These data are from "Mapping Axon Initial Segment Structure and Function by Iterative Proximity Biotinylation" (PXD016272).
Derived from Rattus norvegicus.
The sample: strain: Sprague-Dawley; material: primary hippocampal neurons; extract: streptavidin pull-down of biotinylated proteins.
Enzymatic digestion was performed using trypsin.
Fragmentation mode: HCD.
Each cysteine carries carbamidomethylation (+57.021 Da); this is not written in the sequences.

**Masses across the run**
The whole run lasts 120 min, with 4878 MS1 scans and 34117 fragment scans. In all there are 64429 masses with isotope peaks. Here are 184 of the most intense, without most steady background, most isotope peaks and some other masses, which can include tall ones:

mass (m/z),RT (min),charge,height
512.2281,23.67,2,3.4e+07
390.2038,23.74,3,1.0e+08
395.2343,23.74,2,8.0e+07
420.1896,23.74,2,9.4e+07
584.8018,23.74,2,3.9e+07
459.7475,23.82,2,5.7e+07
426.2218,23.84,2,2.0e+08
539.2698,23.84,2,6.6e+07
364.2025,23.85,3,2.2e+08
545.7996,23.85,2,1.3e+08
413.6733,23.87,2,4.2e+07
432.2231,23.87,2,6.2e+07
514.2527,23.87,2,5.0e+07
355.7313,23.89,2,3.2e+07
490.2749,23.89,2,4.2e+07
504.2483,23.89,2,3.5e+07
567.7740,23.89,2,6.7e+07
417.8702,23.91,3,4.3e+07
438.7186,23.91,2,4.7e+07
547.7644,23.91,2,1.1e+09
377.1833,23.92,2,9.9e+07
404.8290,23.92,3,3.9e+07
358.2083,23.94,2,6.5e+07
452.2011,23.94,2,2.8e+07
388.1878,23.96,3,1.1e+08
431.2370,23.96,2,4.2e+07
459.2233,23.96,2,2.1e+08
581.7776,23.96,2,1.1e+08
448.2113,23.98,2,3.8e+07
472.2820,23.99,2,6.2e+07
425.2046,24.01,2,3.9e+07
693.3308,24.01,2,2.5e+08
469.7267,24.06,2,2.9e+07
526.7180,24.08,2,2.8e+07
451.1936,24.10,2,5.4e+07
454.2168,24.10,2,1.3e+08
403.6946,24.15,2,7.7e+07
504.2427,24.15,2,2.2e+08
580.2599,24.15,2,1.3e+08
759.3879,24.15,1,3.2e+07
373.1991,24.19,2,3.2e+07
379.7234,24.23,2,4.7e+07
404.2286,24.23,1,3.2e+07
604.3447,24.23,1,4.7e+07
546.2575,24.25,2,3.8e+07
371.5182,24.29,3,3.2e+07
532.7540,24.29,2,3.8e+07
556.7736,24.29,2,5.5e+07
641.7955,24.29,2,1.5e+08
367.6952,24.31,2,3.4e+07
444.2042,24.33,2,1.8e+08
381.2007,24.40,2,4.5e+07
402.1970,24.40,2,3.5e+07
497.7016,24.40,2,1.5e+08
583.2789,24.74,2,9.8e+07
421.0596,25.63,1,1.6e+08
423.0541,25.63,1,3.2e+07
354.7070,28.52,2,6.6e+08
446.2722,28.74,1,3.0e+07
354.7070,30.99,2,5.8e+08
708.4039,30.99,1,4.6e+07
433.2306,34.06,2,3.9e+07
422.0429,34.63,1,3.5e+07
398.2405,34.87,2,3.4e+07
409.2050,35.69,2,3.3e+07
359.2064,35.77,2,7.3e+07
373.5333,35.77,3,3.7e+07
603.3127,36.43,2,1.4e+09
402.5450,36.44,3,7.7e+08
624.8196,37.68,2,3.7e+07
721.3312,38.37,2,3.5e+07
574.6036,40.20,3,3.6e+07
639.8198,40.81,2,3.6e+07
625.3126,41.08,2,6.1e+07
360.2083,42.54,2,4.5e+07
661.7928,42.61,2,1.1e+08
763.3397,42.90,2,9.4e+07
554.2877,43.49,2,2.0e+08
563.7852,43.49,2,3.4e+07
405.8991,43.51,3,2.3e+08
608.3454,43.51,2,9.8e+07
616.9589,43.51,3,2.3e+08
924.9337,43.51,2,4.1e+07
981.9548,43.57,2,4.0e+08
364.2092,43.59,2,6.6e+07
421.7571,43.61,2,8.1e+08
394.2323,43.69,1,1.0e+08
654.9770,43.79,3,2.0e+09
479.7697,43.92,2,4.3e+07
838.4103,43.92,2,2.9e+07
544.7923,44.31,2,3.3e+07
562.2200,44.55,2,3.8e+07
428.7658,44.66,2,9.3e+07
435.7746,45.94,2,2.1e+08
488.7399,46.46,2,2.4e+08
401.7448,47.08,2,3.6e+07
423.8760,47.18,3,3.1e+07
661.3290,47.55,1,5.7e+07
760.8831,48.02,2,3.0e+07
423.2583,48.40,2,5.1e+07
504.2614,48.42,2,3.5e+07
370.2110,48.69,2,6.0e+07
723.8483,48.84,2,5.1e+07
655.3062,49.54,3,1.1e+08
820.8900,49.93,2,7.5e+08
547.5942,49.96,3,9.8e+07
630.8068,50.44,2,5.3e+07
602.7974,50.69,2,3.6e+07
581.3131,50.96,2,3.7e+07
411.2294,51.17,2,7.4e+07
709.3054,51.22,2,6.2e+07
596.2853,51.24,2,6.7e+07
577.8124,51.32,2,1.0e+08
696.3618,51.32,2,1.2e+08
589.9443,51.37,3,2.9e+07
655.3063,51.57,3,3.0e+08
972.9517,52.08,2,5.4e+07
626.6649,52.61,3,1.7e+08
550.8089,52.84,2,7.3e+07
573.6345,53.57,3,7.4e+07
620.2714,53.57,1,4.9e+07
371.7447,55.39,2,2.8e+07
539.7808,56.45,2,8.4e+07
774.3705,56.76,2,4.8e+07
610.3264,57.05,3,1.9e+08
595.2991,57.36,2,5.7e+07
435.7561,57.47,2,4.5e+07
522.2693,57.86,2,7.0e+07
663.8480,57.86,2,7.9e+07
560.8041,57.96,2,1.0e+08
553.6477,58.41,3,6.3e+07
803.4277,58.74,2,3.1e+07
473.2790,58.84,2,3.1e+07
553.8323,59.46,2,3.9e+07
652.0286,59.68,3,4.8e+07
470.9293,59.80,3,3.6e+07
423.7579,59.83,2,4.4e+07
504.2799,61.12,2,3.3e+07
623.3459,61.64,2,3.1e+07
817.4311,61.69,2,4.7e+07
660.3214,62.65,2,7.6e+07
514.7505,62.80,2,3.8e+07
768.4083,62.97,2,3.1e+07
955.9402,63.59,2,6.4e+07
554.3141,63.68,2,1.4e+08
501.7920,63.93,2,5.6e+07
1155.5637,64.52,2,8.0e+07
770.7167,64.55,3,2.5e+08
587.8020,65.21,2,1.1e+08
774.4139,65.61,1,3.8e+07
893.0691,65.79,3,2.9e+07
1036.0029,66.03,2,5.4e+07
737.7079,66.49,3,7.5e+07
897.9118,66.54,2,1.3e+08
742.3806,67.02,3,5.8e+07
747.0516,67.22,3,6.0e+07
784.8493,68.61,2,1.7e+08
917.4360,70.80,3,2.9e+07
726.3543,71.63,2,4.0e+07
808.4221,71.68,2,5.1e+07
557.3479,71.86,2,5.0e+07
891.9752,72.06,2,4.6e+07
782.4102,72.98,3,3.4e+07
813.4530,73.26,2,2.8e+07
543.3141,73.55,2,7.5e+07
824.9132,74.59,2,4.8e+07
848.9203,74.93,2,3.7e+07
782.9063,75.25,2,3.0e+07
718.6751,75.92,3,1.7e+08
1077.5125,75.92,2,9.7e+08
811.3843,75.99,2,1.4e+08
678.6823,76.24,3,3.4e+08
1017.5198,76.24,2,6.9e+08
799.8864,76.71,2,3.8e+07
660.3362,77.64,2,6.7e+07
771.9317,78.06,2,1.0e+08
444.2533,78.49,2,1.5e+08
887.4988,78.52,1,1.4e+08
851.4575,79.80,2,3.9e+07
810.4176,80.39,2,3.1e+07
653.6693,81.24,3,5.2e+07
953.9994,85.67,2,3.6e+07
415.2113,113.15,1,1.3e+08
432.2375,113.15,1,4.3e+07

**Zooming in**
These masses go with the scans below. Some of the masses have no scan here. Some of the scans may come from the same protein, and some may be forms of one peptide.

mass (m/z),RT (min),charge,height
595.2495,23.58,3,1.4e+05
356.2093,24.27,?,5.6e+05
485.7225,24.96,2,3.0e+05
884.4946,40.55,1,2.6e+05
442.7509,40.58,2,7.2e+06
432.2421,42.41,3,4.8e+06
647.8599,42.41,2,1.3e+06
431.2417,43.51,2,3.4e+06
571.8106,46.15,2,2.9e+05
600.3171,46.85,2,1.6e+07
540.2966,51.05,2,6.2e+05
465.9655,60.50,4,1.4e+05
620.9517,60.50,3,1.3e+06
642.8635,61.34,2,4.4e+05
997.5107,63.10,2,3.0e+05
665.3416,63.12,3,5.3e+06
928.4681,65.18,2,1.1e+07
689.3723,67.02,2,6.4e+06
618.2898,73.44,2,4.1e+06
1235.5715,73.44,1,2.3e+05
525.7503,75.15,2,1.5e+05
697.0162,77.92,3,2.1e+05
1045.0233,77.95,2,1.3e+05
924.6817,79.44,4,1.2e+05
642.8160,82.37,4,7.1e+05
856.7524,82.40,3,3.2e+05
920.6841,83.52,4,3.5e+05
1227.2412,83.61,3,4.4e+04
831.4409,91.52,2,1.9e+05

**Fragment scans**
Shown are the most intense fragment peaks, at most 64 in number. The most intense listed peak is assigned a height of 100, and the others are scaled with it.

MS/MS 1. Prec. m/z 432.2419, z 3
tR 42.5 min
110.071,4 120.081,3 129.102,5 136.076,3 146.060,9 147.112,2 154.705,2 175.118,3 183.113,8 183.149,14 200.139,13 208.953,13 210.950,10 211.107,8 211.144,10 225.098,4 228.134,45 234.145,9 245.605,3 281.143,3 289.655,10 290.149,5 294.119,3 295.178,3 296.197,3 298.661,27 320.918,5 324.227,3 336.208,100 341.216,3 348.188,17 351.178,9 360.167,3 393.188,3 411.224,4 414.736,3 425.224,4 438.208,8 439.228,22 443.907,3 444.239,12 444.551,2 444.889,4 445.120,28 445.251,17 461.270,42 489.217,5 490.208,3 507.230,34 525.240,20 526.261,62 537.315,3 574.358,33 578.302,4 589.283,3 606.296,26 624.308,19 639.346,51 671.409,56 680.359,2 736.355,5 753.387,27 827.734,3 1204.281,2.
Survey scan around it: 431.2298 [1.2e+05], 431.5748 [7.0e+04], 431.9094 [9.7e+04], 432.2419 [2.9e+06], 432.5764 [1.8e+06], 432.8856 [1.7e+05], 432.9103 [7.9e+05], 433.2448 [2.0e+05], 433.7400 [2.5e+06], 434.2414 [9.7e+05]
Best match: NVHSSVPLLNSK (almost certain)
Source protein: Acetyl-CoA carboxylase 1 (Acaca, P11497)
Identified fragments: y6(2+) (336.208), y6 (671.409), internal LN (228.134), y4 (461.270), b5-18 (507.230), y5 (574.358), b6-18 (606.296), b5 (525.240), b6 (624.308), y3 (348.188), internal PL-28 (183.149), internal LN-28 (200.139), y4-17 (444.239), internal PL (211.144), b3 (351.178), y2 (234.145), b4 (438.208), y1-18 (129.102), imm(H) (110.071), internal HS (225.098), internal PLL (324.227), internal LLN (341.216), y1 (147.112)

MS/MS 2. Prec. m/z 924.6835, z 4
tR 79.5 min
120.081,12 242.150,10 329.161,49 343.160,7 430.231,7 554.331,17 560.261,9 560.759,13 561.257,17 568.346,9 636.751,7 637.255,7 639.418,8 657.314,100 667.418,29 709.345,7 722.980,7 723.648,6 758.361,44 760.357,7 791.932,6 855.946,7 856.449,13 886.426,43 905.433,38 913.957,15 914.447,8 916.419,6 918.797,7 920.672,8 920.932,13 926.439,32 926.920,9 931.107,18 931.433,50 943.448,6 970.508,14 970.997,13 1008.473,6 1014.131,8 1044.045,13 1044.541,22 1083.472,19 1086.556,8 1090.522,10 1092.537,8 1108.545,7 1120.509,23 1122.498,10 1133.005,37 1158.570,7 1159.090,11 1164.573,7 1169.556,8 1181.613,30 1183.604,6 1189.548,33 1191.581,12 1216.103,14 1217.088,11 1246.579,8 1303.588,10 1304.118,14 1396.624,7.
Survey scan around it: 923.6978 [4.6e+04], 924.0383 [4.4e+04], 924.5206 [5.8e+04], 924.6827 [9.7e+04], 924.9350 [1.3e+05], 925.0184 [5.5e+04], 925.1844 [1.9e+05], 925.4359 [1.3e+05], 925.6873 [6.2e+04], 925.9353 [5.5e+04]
Best match: MSFASNLNHYGM(ox)THVASVSDVLLDNAFTPPCQR (about even); else M(ox)SFASNLNHYGMTHVASVSDVLLDNAFTPPCQR (less likely)
Source protein: Acetyl-CoA carboxylase 1 (Acaca, P11497)
Identified fragments, assuming the first: y5 (657.314), y5(2+) (329.161), y6 (758.361), y7 (905.433), b21(2+) (1133.005), b22(2+) (1189.548), b20(2+) (1083.472), b26(3+) (931.107), imm(F) (120.081), y4 (560.261), internal LDN (343.160)

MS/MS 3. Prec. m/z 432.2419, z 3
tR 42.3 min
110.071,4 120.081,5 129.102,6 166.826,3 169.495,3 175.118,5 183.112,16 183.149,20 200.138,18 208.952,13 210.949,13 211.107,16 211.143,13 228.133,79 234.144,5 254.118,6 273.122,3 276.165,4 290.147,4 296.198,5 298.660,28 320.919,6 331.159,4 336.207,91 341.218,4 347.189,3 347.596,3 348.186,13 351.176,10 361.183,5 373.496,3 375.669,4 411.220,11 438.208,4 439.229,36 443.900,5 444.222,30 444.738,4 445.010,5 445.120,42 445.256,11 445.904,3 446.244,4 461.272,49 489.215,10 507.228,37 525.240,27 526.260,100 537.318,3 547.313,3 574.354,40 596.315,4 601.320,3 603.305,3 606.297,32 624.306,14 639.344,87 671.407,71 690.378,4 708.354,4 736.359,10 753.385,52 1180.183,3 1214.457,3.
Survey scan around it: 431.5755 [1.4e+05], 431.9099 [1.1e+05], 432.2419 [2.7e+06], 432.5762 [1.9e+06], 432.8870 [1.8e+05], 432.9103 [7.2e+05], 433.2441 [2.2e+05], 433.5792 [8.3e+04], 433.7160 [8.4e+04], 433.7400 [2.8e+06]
Same precursor as scan 1 and at about the same time. The peaks in common include that scan's b5, b6, y2, y3, y4, y5, y6 and y6(2+).
Best match: NVHSSVPLLNSK (almost certain)
Source protein: Acetyl-CoA carboxylase 1 (Acaca, P11497)
Identified fragments: y6(2+) (336.207), y6 (671.407), y4 (461.272), y5 (574.354), b5-18 (507.228), b6-18 (606.297), b5 (525.240), b6 (624.306), y3 (348.186), b3 (351.176), y1-18 (129.102), b5-18(2+) (254.118), y2 (234.144), b7(2+) (361.183), y3-17 (331.159), a6 (596.315), imm(H) (110.071), internal LLN (341.218), b4 (438.208)

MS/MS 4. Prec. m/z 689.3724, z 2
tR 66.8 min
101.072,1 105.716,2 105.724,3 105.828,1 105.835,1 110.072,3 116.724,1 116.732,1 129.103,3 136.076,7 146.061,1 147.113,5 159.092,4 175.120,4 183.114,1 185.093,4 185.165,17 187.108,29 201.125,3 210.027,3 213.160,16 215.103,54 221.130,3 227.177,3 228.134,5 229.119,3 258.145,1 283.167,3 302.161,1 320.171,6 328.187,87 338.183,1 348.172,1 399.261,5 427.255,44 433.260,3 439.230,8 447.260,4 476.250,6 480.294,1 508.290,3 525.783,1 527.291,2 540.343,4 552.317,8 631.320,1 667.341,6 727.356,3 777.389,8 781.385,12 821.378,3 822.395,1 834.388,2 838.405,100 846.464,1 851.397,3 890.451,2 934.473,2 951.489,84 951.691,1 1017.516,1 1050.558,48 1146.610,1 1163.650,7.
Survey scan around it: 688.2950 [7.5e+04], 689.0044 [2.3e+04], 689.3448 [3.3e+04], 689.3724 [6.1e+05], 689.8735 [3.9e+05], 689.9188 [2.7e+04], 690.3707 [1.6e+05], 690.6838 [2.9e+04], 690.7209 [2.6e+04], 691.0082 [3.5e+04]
Best match: DVIVIGNDITYR (almost certain)
Source protein: Acetyl-CoA carboxylase 1 (Acaca, P11497)
Identified fragments: y7 (838.405), b3 (328.187), y8 (951.489), b2 (215.103), y9 (1050.558), b4 (427.255), a2 (187.108), internal VI-28 (185.165), internal VI (213.160), y6 (781.385), y3 (439.230), y4 (552.317), y10 (1163.650), imm(Y) (136.076), y5 (667.341), y8(2+) (476.250), y2-18 (320.171), a4 (399.261), y1 (175.120), b5 (540.343), internal DI-28 (201.125), internal DI (229.119), y7-17 (821.378), y2 (338.183), y9(2+) (525.783), y10-17 (1146.610)

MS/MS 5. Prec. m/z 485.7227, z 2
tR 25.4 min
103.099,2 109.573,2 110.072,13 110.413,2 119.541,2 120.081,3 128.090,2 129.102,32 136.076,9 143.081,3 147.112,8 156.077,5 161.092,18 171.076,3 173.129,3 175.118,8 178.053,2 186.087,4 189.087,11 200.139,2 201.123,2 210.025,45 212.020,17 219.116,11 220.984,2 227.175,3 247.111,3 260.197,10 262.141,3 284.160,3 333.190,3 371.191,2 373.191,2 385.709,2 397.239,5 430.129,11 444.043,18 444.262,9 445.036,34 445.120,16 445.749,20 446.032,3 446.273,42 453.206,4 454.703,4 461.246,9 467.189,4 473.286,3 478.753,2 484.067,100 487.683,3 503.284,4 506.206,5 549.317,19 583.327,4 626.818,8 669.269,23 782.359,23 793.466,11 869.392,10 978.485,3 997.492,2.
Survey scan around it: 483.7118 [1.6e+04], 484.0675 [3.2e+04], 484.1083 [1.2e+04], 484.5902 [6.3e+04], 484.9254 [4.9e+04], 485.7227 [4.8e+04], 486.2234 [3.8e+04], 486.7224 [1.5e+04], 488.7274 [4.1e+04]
Best match: TSLYDEDK (almost certain)
Source protein: Acetyl-CoA carboxylase 1 (Acaca, P11497)
Identified fragments: y1-18 (129.102), y6 (782.359), y5 (669.269), a2 (161.092), b2 (189.087), y7 (869.392), imm(Y) (136.076), y1 (147.112), y4 (506.206), y2 (262.141), b3-18 (284.160), b2-18 (171.076)

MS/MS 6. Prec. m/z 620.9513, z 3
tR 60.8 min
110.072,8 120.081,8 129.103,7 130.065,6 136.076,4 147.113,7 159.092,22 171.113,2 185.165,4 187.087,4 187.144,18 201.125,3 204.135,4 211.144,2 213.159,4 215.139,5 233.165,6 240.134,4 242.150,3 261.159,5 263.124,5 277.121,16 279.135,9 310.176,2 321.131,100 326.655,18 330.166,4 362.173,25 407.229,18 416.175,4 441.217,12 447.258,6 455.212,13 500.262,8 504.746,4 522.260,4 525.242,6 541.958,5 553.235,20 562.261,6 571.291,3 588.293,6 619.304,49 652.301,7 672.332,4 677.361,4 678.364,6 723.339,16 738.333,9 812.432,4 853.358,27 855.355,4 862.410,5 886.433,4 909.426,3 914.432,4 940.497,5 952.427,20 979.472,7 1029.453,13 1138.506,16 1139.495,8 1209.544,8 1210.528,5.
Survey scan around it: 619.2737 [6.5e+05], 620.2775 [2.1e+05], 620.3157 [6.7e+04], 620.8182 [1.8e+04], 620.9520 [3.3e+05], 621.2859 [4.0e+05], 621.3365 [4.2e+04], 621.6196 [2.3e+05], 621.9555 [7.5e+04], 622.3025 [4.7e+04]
Best match: HMFHVAWVDSEDPYK (almost certain)
Source protein: Acetyl-CoA carboxylase 1 (Acaca, P11497)
Identified fragments: y7 (853.358), b6(2+) (362.173), imm(W) (159.092), b4 (553.235), y8 (952.427), y3 (407.229), b5(2+) (326.655), y9 (1138.506), b6 (723.339), b4(2+) (277.121), b7(2+) (455.212), y6 (738.333), imm(H) (110.072), imm(F) (120.081), y10 (1209.544), b5 (652.301), y1 (147.113), y1-18 (129.103), b9(2+) (562.261), a4 (525.242), b3 (416.175), imm(Y) (136.076), b8(2+) (504.746), y4 (522.260), b7 (909.426), internal VA (171.113), y2 (310.176)

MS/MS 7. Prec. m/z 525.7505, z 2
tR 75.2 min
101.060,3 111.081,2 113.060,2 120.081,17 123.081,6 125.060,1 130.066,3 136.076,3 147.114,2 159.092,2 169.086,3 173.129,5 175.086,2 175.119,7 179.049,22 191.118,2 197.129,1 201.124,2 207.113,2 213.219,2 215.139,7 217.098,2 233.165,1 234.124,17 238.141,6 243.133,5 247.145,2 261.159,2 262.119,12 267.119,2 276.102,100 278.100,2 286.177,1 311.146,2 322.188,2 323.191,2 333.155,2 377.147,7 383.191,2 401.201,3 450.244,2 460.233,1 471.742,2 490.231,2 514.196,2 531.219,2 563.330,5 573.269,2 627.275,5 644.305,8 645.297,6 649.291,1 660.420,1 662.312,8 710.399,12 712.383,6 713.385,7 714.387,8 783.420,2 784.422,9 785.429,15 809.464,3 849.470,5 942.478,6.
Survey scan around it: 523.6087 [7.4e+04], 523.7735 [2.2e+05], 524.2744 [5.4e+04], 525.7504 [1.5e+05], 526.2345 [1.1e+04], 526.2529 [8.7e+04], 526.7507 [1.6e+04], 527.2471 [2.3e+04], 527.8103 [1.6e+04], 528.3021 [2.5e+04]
Best match: NFDLTAIPC (almost certain)
Source protein: Acetyl-CoA carboxylase 1 (Acaca, P11497)
Identified fragments: y2 (276.102), y1 (179.049), a2 (234.124), imm(F) (120.081), b2 (262.119), b6-18 (644.305), b6 (662.312), internal LT (215.139), b3 (377.147), internal DLTA (401.201), b5-18 (573.269), b4 (490.231), internal LT-18 (197.129), internal LTA (286.177)

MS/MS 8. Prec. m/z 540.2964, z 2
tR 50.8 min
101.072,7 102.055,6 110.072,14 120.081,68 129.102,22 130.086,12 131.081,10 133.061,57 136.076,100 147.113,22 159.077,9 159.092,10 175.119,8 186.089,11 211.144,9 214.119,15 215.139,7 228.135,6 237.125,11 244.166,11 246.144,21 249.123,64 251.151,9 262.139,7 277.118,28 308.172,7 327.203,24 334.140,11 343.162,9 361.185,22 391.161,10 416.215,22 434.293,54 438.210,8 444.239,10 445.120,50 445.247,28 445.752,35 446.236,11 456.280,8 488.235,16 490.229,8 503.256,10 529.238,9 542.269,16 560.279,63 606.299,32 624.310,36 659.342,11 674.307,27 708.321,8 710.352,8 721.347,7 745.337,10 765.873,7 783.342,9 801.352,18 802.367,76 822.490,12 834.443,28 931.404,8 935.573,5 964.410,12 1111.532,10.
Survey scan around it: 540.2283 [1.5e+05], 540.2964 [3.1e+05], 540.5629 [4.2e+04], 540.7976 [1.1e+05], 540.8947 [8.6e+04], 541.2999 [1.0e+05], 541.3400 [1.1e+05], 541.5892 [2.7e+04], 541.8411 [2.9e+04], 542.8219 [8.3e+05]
Compared with scan 1, this peptide measures about 215.13 Da lighter. The peaks in common include that scan's b4 and b6. Shifted by that mass: scan 1's y3 to 133.061 (y1 here), y4 to 246.144 (y2 here), y6 to 456.280 (y4 here).
Best match: NVHSSVPLLN (almost certain)
Source protein: Acetyl-CoA carboxylase 1 (Acaca, P11497)
Identified fragments: y1 (133.061), b6 (624.310), b6-18 (606.299), b8 (834.443), b7(2+) (361.185), y2 (246.144), b2 (214.119), imm(H) (110.072), y4 (456.280), b4 (438.210), y2-18 (228.135)

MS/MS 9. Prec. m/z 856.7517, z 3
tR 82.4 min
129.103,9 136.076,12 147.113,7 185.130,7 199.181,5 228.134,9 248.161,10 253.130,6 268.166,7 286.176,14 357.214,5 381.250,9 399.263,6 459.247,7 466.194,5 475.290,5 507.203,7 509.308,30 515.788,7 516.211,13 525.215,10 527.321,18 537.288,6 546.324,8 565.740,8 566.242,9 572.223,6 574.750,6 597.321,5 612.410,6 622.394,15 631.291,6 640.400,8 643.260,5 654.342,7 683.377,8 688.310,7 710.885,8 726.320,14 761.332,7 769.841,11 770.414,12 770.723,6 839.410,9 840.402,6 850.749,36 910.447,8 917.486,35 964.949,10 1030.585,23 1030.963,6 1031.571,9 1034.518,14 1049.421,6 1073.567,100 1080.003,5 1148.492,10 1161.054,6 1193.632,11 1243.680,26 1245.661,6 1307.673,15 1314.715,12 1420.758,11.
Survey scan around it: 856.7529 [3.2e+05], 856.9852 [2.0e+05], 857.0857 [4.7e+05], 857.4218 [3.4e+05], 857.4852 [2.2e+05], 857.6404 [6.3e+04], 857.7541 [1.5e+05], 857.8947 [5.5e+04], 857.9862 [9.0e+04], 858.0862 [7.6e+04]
Best match: EENKSDMNTVLNYIFSHAQVTK (almost certain)
Source protein: Acetyl-CoA carboxylase 1 (Acaca, P11497)
Identified fragments: prec-18(3+) (850.749), y8 (917.486), y11 (1307.673), y18(2+) (1034.518), b9-18(2+) (516.211), imm(Y) (136.076), y7 (770.414), b13(2+) (769.841), y12 (1420.758), y10 (1193.632), y2 (248.161), b9(2+) (525.215), b10 (1148.492), b10-17(2+) (566.242), y1-18 (129.103), internal LN (228.134), y12(2+) (710.885), b10-18(2+) (565.740), y6 (683.377), y5 (546.324), y8(2+) (459.247), b13-17(2+) (761.332), y1 (147.113), y9(2+) (515.788), y11(2+) (654.342), b12(2+) (688.310), b11(2+) (631.291), b9 (1049.421), b10(2+) (574.750), y20(3+) (770.723), b20(2+) (1161.054), y10(2+) (597.321), y4 (475.290)

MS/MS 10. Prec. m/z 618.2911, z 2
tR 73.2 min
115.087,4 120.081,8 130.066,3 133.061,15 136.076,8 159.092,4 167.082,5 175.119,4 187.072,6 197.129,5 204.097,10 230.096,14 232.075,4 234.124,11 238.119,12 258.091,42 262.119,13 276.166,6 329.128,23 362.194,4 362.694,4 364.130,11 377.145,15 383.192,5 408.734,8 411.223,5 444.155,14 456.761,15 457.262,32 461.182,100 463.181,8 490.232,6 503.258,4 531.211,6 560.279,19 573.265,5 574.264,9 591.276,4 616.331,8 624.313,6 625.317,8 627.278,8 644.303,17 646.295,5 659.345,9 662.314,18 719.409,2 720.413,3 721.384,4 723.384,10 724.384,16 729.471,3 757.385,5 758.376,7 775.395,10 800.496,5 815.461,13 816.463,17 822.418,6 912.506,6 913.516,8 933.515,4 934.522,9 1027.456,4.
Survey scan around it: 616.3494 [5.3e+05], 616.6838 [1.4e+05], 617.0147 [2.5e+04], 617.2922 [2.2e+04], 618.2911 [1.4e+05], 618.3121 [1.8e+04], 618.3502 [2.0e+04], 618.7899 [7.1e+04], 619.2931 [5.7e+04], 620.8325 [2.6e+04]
Relative to scan 7, the neutral mass is about 185.08 Da heavier. The peaks in common include that scan's b2, b3, b4 and b6. Shifted by that mass: scan 7's y1 to 364.130 (y3 here), y2 to 461.182 (y4 here).
Best match: NFDLTAIPCAN (almost certain)
Source protein: Acetyl-CoA carboxylase 1 (Acaca, P11497)
Identified fragments: y4 (461.182), internal PC (258.091), internal PCA (329.128), b6 (662.314), b6-18 (644.303), b3 (377.145), y1 (133.061), y4-17 (444.155), internal PC-28 (230.096), b2 (262.119), y3 (364.130), a2 (234.124), b7 (775.395), y2 (204.097), y5 (574.264), imm(F) (120.081), b7-17 (758.376), b4 (490.232), y2-17 (187.072), b7-18 (757.385), b5-18 (573.265), internal CA (232.075), b5 (591.276)

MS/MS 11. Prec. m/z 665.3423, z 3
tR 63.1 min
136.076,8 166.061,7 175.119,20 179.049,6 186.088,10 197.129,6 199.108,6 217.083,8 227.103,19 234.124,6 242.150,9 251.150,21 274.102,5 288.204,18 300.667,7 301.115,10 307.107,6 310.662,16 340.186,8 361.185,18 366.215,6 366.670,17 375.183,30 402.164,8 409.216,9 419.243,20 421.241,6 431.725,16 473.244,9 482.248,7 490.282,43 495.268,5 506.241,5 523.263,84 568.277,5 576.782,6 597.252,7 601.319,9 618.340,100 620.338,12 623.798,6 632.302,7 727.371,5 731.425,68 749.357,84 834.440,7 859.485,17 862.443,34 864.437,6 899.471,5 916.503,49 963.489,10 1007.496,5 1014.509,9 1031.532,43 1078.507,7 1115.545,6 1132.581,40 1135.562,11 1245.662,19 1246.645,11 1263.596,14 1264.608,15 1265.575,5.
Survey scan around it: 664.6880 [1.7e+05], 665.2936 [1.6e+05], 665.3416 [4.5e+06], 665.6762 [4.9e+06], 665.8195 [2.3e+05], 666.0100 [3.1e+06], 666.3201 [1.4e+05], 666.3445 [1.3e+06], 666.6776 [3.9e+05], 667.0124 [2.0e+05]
Best match: IHSANPELTDGQIQAMLR (almost certain)
Source protein: Acetyl-CoA carboxylase 1 (Acaca, P11497)
Identified fragments: y5 (618.340), b7 (749.357), b5 (523.263), y6 (731.425), y8 (916.503), y4 (490.282), y9 (1031.532), y10 (1132.581), b8 (862.443), b7(2+) (375.183), b2 (251.150), y1 (175.119), y3 (419.243), y11 (1245.662), internal PE (227.103), y2 (288.204), y7 (859.485), b7-17(2+) (366.670), b6(2+) (310.662), b8(2+) (431.725), b12 isotope (1264.608), b12 (1263.596), internal AN (186.088), b9 (963.489), internal DGQ (301.115), internal QI (242.150), b9-18(2+) (473.244), b4 (409.216), y9-17 (1014.509), internal TDGQ (402.164), internal PEL (340.186), internal TD (217.083), b9(2+) (482.248), b12(2+) (632.302), b10 (1078.507), y10-17 (1115.545), y6(2+) (366.215), internal PE-28 (199.108), b11(2+) (568.277), b5-17 (506.241), a5 (495.268), y8-17 (899.471), y13-18(2+) (727.371), internal TDG (274.102)

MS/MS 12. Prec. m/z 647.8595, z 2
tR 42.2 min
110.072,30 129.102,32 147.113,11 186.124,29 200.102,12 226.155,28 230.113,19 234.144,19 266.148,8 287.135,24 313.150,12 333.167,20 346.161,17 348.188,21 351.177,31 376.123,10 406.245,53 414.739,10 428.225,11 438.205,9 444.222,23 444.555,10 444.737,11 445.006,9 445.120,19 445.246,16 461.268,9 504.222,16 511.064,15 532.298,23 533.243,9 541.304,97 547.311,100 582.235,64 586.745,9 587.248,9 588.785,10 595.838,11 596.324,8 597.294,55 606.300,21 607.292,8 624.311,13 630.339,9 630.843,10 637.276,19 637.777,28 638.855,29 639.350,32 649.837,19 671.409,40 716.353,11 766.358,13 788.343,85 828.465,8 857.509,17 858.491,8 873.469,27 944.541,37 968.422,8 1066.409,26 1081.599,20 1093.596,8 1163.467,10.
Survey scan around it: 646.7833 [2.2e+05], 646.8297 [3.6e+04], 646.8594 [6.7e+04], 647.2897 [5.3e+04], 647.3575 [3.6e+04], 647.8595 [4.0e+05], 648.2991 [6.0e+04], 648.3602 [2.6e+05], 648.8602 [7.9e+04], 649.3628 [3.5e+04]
Same neutral mass as scan 1, at another charge and at about the same time. Recurring here: that scan's b3, b4, b6, y1, y2, y3, y4 and y6.
Best match: NVHSSVPLLNSK (almost certain)
Source protein: Acetyl-CoA carboxylase 1 (Acaca, P11497)
Identified fragments: y10(2+) (541.304), y6 (671.409), y9 (944.541), y1-18 (129.102), prec-17(2+) (639.350), b3 (351.177), imm(H) (110.072), prec-18(2+) (638.855), a2 (186.124), y10-18(2+) (532.298), b6-18 (606.300), y3 (348.188), b3-18 (333.167), y10 (1081.599), y2 (234.144), y8 (857.509), b6 (624.311), y1 (147.113), b4 (438.205), y4 (461.268)

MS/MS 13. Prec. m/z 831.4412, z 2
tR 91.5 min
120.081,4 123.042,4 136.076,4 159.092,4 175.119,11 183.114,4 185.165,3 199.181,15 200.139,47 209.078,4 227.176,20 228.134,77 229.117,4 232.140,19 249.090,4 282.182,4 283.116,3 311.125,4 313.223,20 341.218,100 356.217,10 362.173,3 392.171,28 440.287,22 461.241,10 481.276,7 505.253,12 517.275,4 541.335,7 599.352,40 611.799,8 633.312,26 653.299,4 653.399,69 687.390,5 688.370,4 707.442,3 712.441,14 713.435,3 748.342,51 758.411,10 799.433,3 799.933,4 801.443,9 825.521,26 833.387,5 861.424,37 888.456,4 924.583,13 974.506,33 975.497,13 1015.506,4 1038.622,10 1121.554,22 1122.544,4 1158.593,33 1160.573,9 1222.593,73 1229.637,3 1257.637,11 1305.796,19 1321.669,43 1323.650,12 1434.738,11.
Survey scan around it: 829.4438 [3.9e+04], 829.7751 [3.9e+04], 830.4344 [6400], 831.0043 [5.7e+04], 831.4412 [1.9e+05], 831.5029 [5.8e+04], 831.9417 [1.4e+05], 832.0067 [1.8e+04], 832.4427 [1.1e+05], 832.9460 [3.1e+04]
Best match: NLLVTM(ox)LIDQLCGR (almost certain)
Source protein: Acetyl-CoA carboxylase 1 (Acaca, P11497)
Identified fragments: b3 (341.218), b2 (228.134), y10 (1222.593), y6 (748.342), a2 (200.139), y11 (1321.669), y7 (861.424), y10-64 (1158.593), y8 (974.506), y3 (392.171), y5 (633.312), y9 (1121.554), b4 (440.287), a3 (313.223), internal LL (227.176), y2 (232.140), internal LL-28 (199.181), y4 (505.253), y1 (175.119), y12 (1434.738), internal LVTM(ox) (461.241), y10(2+) (611.799), b5 (541.335), b6 (688.370), internal TM(ox) (249.090), internal ID (229.117), internal TM(ox)L (362.173)

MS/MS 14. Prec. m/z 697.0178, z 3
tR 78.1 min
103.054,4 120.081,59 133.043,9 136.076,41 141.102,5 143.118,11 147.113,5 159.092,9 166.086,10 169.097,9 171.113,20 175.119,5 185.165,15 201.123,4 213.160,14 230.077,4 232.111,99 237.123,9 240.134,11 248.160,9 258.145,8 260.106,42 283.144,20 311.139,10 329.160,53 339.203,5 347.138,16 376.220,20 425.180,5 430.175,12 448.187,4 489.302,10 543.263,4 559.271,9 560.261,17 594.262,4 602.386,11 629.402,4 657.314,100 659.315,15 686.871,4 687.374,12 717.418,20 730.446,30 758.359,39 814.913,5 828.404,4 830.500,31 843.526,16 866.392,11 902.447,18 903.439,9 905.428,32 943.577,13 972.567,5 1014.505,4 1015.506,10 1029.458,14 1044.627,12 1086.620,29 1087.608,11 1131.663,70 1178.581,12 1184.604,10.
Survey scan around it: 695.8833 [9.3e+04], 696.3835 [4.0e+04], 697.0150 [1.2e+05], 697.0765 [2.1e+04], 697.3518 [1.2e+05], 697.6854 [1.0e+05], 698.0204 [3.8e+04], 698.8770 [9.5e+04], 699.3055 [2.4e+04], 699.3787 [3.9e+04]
Best match: VASVSDVLLDNAFTPPCQR (almost certain)
Source protein: Acetyl-CoA carboxylase 1 (Acaca, P11497)
Identified fragments: y5 (657.314), imm(F) (120.081), y5(2+) (329.160), y6 (758.359), y7 (905.428), b2 (171.113), y4 (560.261), internal VL-28 (185.165), internal VL (213.160), b3-18 (240.134), a2 (143.118), b6 (559.271), imm(C(cam)) (133.043), b3 (258.145), b4-18 (339.203), y1 (175.119), internal DN (230.077), y10-18(2+) (594.262)

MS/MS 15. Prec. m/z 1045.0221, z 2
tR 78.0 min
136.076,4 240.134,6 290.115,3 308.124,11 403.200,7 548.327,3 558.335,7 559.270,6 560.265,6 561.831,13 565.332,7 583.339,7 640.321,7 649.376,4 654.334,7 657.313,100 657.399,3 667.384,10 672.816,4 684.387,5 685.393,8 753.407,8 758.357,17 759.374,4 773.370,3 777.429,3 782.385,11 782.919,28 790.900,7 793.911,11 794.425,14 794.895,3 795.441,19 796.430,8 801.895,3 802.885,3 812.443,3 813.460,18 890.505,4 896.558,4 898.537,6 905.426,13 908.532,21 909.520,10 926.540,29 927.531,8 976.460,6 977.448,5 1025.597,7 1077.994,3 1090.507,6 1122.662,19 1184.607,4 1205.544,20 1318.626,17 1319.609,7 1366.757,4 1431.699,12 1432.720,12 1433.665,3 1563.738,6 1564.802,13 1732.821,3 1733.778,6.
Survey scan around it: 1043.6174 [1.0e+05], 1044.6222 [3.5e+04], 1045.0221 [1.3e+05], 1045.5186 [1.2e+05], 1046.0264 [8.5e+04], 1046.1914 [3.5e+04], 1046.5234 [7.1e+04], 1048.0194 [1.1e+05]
Same neutral mass as scan 14, at another charge and at about the same time. Shared peaks include that scan's b6, y4, y5, y6 and y7.
Best match: VASVSDVLLDNAFTPPCQR (almost certain)
Source protein: Acetyl-CoA carboxylase 1 (Acaca, P11497)
Identified fragments: y5 (657.313), y10 (1205.544), y11 (1318.626), y6 (758.357), y7 (905.426), y12 (1431.699), b14 (1432.720), b8-18 (753.407), b7-18 (640.321), y9 (1090.507), b3-18 (240.134), b6 (559.270), y4 (560.265), y8 (976.460), b12 (1184.607), y15 (1732.821)

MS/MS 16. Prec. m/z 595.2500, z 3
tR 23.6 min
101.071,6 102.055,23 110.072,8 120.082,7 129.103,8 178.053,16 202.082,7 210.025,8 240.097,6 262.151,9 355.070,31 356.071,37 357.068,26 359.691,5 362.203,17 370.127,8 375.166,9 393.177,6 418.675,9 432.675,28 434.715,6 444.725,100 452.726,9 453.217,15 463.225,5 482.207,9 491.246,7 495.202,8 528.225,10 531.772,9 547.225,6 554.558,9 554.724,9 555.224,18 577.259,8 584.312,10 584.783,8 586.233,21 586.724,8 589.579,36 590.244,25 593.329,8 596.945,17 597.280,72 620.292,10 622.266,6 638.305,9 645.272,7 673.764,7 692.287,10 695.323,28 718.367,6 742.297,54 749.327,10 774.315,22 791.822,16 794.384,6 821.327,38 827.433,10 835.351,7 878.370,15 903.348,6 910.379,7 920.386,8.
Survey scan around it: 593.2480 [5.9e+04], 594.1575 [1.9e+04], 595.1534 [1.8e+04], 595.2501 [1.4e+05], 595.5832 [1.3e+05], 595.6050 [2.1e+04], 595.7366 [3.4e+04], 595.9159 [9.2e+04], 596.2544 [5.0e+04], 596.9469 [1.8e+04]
Best match: NSVHCEHVEDEGESR (almost certain)
Source protein: Acetyl-CoA carboxylase 1 (Acaca, P11497)
Identified fragments: y12(2+) (742.297), y7 (821.327), prec-17(3+) (589.579), b7(2+) (432.675), imm(E) (102.055), y13(2+) (791.822), y6 (692.287), y13(3+) (528.225), y2 (262.151), b8(2+) (482.207), imm(H) (110.072), y5 (577.259), y12(3+) (495.202), y8 (920.386), y11(2+) (673.764), b2 (202.082), y14(2+) (835.351)

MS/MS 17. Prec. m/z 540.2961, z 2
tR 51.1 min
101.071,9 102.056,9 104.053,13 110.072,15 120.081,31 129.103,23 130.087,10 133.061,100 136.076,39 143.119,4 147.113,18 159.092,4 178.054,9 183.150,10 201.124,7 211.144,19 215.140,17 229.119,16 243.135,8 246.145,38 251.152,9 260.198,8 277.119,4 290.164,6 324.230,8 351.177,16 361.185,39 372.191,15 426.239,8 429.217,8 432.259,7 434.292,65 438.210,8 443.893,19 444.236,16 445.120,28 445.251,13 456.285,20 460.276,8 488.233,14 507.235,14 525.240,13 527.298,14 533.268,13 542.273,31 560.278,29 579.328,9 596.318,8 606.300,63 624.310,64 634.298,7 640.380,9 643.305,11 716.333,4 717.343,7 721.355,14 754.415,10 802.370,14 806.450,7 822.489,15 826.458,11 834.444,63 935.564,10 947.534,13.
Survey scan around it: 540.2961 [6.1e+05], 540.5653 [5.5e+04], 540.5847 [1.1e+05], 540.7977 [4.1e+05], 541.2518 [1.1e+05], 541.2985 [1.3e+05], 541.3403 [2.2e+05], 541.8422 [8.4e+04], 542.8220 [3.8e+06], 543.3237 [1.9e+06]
Same precursor as scan 8 and at about the same time. Shared peaks include scan 8's b4, b6, b7(2+), b8, y1, y2 and y4.
Best match: NVHSSVPLLN (almost certain)
Source protein: Acetyl-CoA carboxylase 1 (Acaca, P11497)
Identified fragments: y1 (133.061), b6 (624.310), b8 (834.444), b6-18 (606.300), b7(2+) (361.185), y2 (246.145), y4 (456.285), internal PL (211.144), b3 (351.177), y2-17 (229.119), imm(H) (110.072), b5-18 (507.235), b7 (721.355), b9 (947.534), b5 (525.240), internal PL-28 (183.150), b4 (438.210), internal PLL (324.230), a6 (596.318), a8 (806.450)

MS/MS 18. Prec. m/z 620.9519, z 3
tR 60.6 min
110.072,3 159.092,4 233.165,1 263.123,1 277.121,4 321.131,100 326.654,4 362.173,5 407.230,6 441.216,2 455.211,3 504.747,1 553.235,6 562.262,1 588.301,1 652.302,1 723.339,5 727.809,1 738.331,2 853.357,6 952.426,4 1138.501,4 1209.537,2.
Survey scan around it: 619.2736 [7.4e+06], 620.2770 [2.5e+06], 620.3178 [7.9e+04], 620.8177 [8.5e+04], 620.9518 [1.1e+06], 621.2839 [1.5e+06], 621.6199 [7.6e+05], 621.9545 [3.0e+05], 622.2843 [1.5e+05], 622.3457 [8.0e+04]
Same precursor as scan 6 and at about the same time. The peaks in common include that scan's b8(2+), b9(2+), y3, y6, y7, y8, y9 and y10.
Best match: HMFHVAWVDSEDPYK (almost certain)
Source protein: Acetyl-CoA carboxylase 1 (Acaca, P11497)
Identified fragments: y7 (853.357), y3 (407.230), b4 (553.235), b6(2+) (362.173), b6 (723.339), imm(W) (159.092), b5(2+) (326.654), y9 (1138.501), y8 (952.426), b4(2+) (277.121), b7(2+) (455.211), imm(H) (110.072), y6 (738.331), y10 (1209.537), b5 (652.302), b9(2+) (562.262), b8(2+) (504.747), b12(2+) (727.809)

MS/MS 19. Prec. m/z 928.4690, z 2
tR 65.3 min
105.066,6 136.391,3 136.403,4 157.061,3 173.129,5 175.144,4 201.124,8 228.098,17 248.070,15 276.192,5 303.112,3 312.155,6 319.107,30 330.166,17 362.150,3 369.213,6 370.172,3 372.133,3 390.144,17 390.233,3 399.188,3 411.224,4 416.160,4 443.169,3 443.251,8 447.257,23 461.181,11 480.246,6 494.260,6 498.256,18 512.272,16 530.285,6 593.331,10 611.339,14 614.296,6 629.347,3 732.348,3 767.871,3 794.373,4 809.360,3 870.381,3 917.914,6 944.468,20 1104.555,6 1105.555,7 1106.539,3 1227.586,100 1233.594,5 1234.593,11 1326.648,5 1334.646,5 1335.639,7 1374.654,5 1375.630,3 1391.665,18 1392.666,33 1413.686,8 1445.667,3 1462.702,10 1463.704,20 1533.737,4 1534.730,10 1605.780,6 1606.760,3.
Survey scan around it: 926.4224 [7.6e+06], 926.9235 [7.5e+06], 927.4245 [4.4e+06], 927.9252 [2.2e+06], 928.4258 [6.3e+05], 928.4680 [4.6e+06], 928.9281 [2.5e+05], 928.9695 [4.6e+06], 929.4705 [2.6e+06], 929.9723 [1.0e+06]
Best match: TVELSVPADPANLDSEAK (highly likely)
Source protein: Acetyl-CoA carboxylase 1 (Acaca, P11497)
Identified fragments: y12 (1227.586), y9 (944.468), b3 (330.166), b5-18 (512.272), b6-18 (611.339), b2 (201.124), y14 (1413.686), b4 (443.251), b3-18 (312.155), y12(2+) (614.296), b5 (530.285), y13 (1326.648), a2 (173.129), b6 (629.347)

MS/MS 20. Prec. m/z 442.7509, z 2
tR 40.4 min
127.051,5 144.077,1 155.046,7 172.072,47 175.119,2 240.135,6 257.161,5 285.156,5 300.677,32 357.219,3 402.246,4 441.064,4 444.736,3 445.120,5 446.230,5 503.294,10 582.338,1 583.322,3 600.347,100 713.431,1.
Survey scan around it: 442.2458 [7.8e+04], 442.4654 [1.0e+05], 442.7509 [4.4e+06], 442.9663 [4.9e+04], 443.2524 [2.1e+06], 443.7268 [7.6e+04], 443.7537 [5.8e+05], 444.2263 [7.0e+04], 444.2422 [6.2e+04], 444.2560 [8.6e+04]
Best match: GNIPTLNR (almost certain)
Source protein: Acetyl-CoA carboxylase 1 (Acaca, P11497)
Identified fragments: y5 (600.347), b2 (172.072), y5(2+) (300.677), y4 (503.294), b2-17 (155.046), a3 (257.161), b3 (285.156), y3 (402.246), y6(2+) (357.219), y5-17 (583.322), y1 (175.119), y6 (713.431), y5-18 (582.338), a2 (144.077)

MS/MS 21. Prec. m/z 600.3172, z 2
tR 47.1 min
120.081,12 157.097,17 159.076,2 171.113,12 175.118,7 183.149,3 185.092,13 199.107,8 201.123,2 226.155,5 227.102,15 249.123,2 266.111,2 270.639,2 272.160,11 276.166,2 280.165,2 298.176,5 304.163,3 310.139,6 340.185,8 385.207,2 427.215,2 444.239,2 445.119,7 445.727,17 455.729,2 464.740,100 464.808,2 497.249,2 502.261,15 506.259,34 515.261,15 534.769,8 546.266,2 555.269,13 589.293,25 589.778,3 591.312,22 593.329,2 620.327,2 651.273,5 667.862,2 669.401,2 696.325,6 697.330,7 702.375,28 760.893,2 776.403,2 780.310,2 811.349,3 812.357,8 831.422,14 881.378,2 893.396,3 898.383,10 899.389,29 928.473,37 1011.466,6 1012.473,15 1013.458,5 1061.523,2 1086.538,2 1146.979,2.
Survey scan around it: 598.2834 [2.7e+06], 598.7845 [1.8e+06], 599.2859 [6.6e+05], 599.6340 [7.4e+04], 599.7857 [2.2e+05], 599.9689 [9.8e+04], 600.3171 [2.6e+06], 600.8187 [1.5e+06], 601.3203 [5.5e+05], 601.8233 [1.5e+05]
Best match: LGTPELSPTER (almost certain)
Source protein: Acetyl-CoA carboxylase 1 (Acaca, P11497)
Identified fragments: y8(2+) (464.740), y8 (928.473), y9-18(2+) (506.259), y6 (702.375), y5 (589.293), prec-18(2+) (591.312), internal SP-28 (157.097), y9(2+) (515.261), y4 (502.261), internal PE (227.102), y7 (831.422), internal SP (185.092), b2 (171.113), b3 (272.160), y10-18(2+) (534.769), internal PEL (340.185), internal TP (199.107), y1 (175.118), internal LSP (298.176), y2 (304.163), y10 (1086.538), b6-18 (593.329), y8-18(2+) (455.729), internal LS (201.123), internal PELS (427.215), internal LSP-18 (280.165), internal GT (159.076)

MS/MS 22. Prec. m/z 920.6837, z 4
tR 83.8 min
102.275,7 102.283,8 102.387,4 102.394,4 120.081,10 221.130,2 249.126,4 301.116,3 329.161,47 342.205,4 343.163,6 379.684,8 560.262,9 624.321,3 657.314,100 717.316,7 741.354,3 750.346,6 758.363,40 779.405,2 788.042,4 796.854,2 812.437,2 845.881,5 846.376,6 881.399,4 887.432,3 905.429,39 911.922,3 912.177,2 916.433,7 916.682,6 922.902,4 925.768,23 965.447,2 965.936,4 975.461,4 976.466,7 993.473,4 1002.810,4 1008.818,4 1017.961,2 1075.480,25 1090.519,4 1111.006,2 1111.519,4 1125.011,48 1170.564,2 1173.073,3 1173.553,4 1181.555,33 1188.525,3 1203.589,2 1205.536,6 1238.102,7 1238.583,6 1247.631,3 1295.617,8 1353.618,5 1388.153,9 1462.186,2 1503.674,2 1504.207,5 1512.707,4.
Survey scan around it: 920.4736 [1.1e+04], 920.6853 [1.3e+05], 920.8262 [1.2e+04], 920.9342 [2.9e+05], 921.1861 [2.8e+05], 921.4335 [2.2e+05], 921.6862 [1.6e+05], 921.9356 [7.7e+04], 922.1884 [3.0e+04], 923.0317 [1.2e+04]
Against scan 14, the neutral mass is about 1590.67 Da heavier. The peaks in common include scan 14's y4, y5, y5(2+), y6 and y7.
Best match: MSFASNLNHYGMTHVASVSDVLLDNAFTPPCQR (highly likely)
Source protein: Acetyl-CoA carboxylase 1 (Acaca, P11497)
Identified fragments: y5 (657.314), b21(2+) (1125.011), y5(2+) (329.161), y6 (758.363), y7 (905.429), b22(2+) (1181.555), b20(2+) (1075.480), b26(3+) (925.768), imm(F) (120.081), y4 (560.262), b26(2+) (1388.153), y6(2+) (379.684), b24(2+) (1295.617), y8 (976.466), b20(3+) (717.316), b23(2+) (1238.102), prec-17(4+) (916.433), b15(2+) isotope (846.376), y10 (1205.536), b21(3+) (750.346), prec-17(4+) isotope (916.682), internal LDN (343.163), b15(2+) (845.881), y9 (1090.519), internal FT (249.126), internal LLD (342.205), b22(3+) (788.042), b16(2+) (881.399), b18-17(2+) (965.936), y27-18(2+) (1512.707), y7-18 (887.432), y10-17 (1188.525), internal DNA (301.116), b19(2+) (1017.961), b18-18(2+) (965.447), b28-17(2+) (1503.674), internal FT-28 (221.130)

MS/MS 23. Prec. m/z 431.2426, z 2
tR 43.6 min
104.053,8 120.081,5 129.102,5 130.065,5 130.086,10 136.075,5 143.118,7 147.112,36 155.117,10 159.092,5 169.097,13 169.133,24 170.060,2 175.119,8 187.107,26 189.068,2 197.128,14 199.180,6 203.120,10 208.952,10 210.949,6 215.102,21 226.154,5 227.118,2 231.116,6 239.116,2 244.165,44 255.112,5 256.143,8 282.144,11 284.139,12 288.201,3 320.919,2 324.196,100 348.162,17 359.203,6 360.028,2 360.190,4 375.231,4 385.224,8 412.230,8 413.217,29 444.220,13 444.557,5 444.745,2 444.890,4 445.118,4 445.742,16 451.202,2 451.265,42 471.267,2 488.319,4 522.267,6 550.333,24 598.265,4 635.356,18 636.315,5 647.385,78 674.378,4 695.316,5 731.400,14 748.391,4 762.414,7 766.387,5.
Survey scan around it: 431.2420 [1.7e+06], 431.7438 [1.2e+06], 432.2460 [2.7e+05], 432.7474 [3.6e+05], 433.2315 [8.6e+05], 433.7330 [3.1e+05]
Best match: VDPVYIR (highly likely)
Source protein: Acetyl-CoA carboxylase 1 (Acaca, P11497)
Identified fragments: y5(2+) (324.196), y5 (647.385), y3 (451.265), a2 (187.107), y4 (550.333), internal PV-28 (169.133), b2 (215.102), internal PV (197.128), y1 (175.119), y6 (762.414), imm(Y) (136.075), internal PVY (360.190), y2 (288.201)

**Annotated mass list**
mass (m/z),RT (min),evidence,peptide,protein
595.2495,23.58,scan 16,NSVHCEHVEDEGESR,Acaca
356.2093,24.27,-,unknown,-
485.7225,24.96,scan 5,TSLYDEDK,Acaca
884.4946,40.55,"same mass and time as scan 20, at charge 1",GNIPTLNR,Acaca
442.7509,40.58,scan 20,GNIPTLNR,Acaca
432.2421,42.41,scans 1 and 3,NVHSSVPLLNSK,Acaca
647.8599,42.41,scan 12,NVHSSVPLLNSK,Acaca
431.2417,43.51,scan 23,VDPVYIR,Acaca
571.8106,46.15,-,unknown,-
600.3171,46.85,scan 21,LGTPELSPTER,Acaca
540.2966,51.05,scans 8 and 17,NVHSSVPLLN,Acaca
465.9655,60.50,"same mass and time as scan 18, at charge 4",HMFHVAWVDSEDPYK,Acaca
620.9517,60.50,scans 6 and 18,HMFHVAWVDSEDPYK,Acaca
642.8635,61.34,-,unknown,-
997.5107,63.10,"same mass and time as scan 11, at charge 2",IHSANPELTDGQIQAMLR,Acaca
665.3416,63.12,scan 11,IHSANPELTDGQIQAMLR,Acaca
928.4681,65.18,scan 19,TVELSVPADPANLDSEAK,Acaca
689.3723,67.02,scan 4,DVIVIGNDITYR,Acaca
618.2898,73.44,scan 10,NFDLTAIPCAN,Acaca
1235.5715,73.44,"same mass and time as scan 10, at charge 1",NFDLTAIPCAN,Acaca
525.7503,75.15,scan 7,NFDLTAIPC,Acaca
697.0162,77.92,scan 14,VASVSDVLLDNAFTPPCQR,Acaca
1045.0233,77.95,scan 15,VASVSDVLLDNAFTPPCQR,Acaca
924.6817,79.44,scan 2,MSFASNLNHYGM(ox)THVASVSDVLLDNAFTPPCQR (site uncertain),Acaca
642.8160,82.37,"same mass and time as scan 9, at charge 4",EENKSDMNTVLNYIFSHAQVTK,Acaca
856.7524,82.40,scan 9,EENKSDMNTVLNYIFSHAQVTK,Acaca
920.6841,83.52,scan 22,MSFASNLNHYGMTHVASVSDVLLDNAFTPPCQR,Acaca
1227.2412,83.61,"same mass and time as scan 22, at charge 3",MSFASNLNHYGMTHVASVSDVLLDNAFTPPCQR,Acaca
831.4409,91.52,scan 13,NLLVTM(ox)LIDQLCGR,Acaca

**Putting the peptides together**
- Scans 1, 2, 3, 4, 5, 6, 7, 8, 9, 10, 11, 12, 13, 14, 15, 16, 17, 18, 19, 20, 21, 22 and 23: 17 peptides of Acetyl-CoA carboxylase 1 (Acaca, P11497). These scans cover residues 1014-1035, 1037-1050, 1191-1231, 1271-1278, 1387-1397, 1675-1686, 1731-1745, 1764-1778, 1904-1915, 1991-2008, 2139-2145, 2150-2160 and 2231-2248 of its 2345 residues.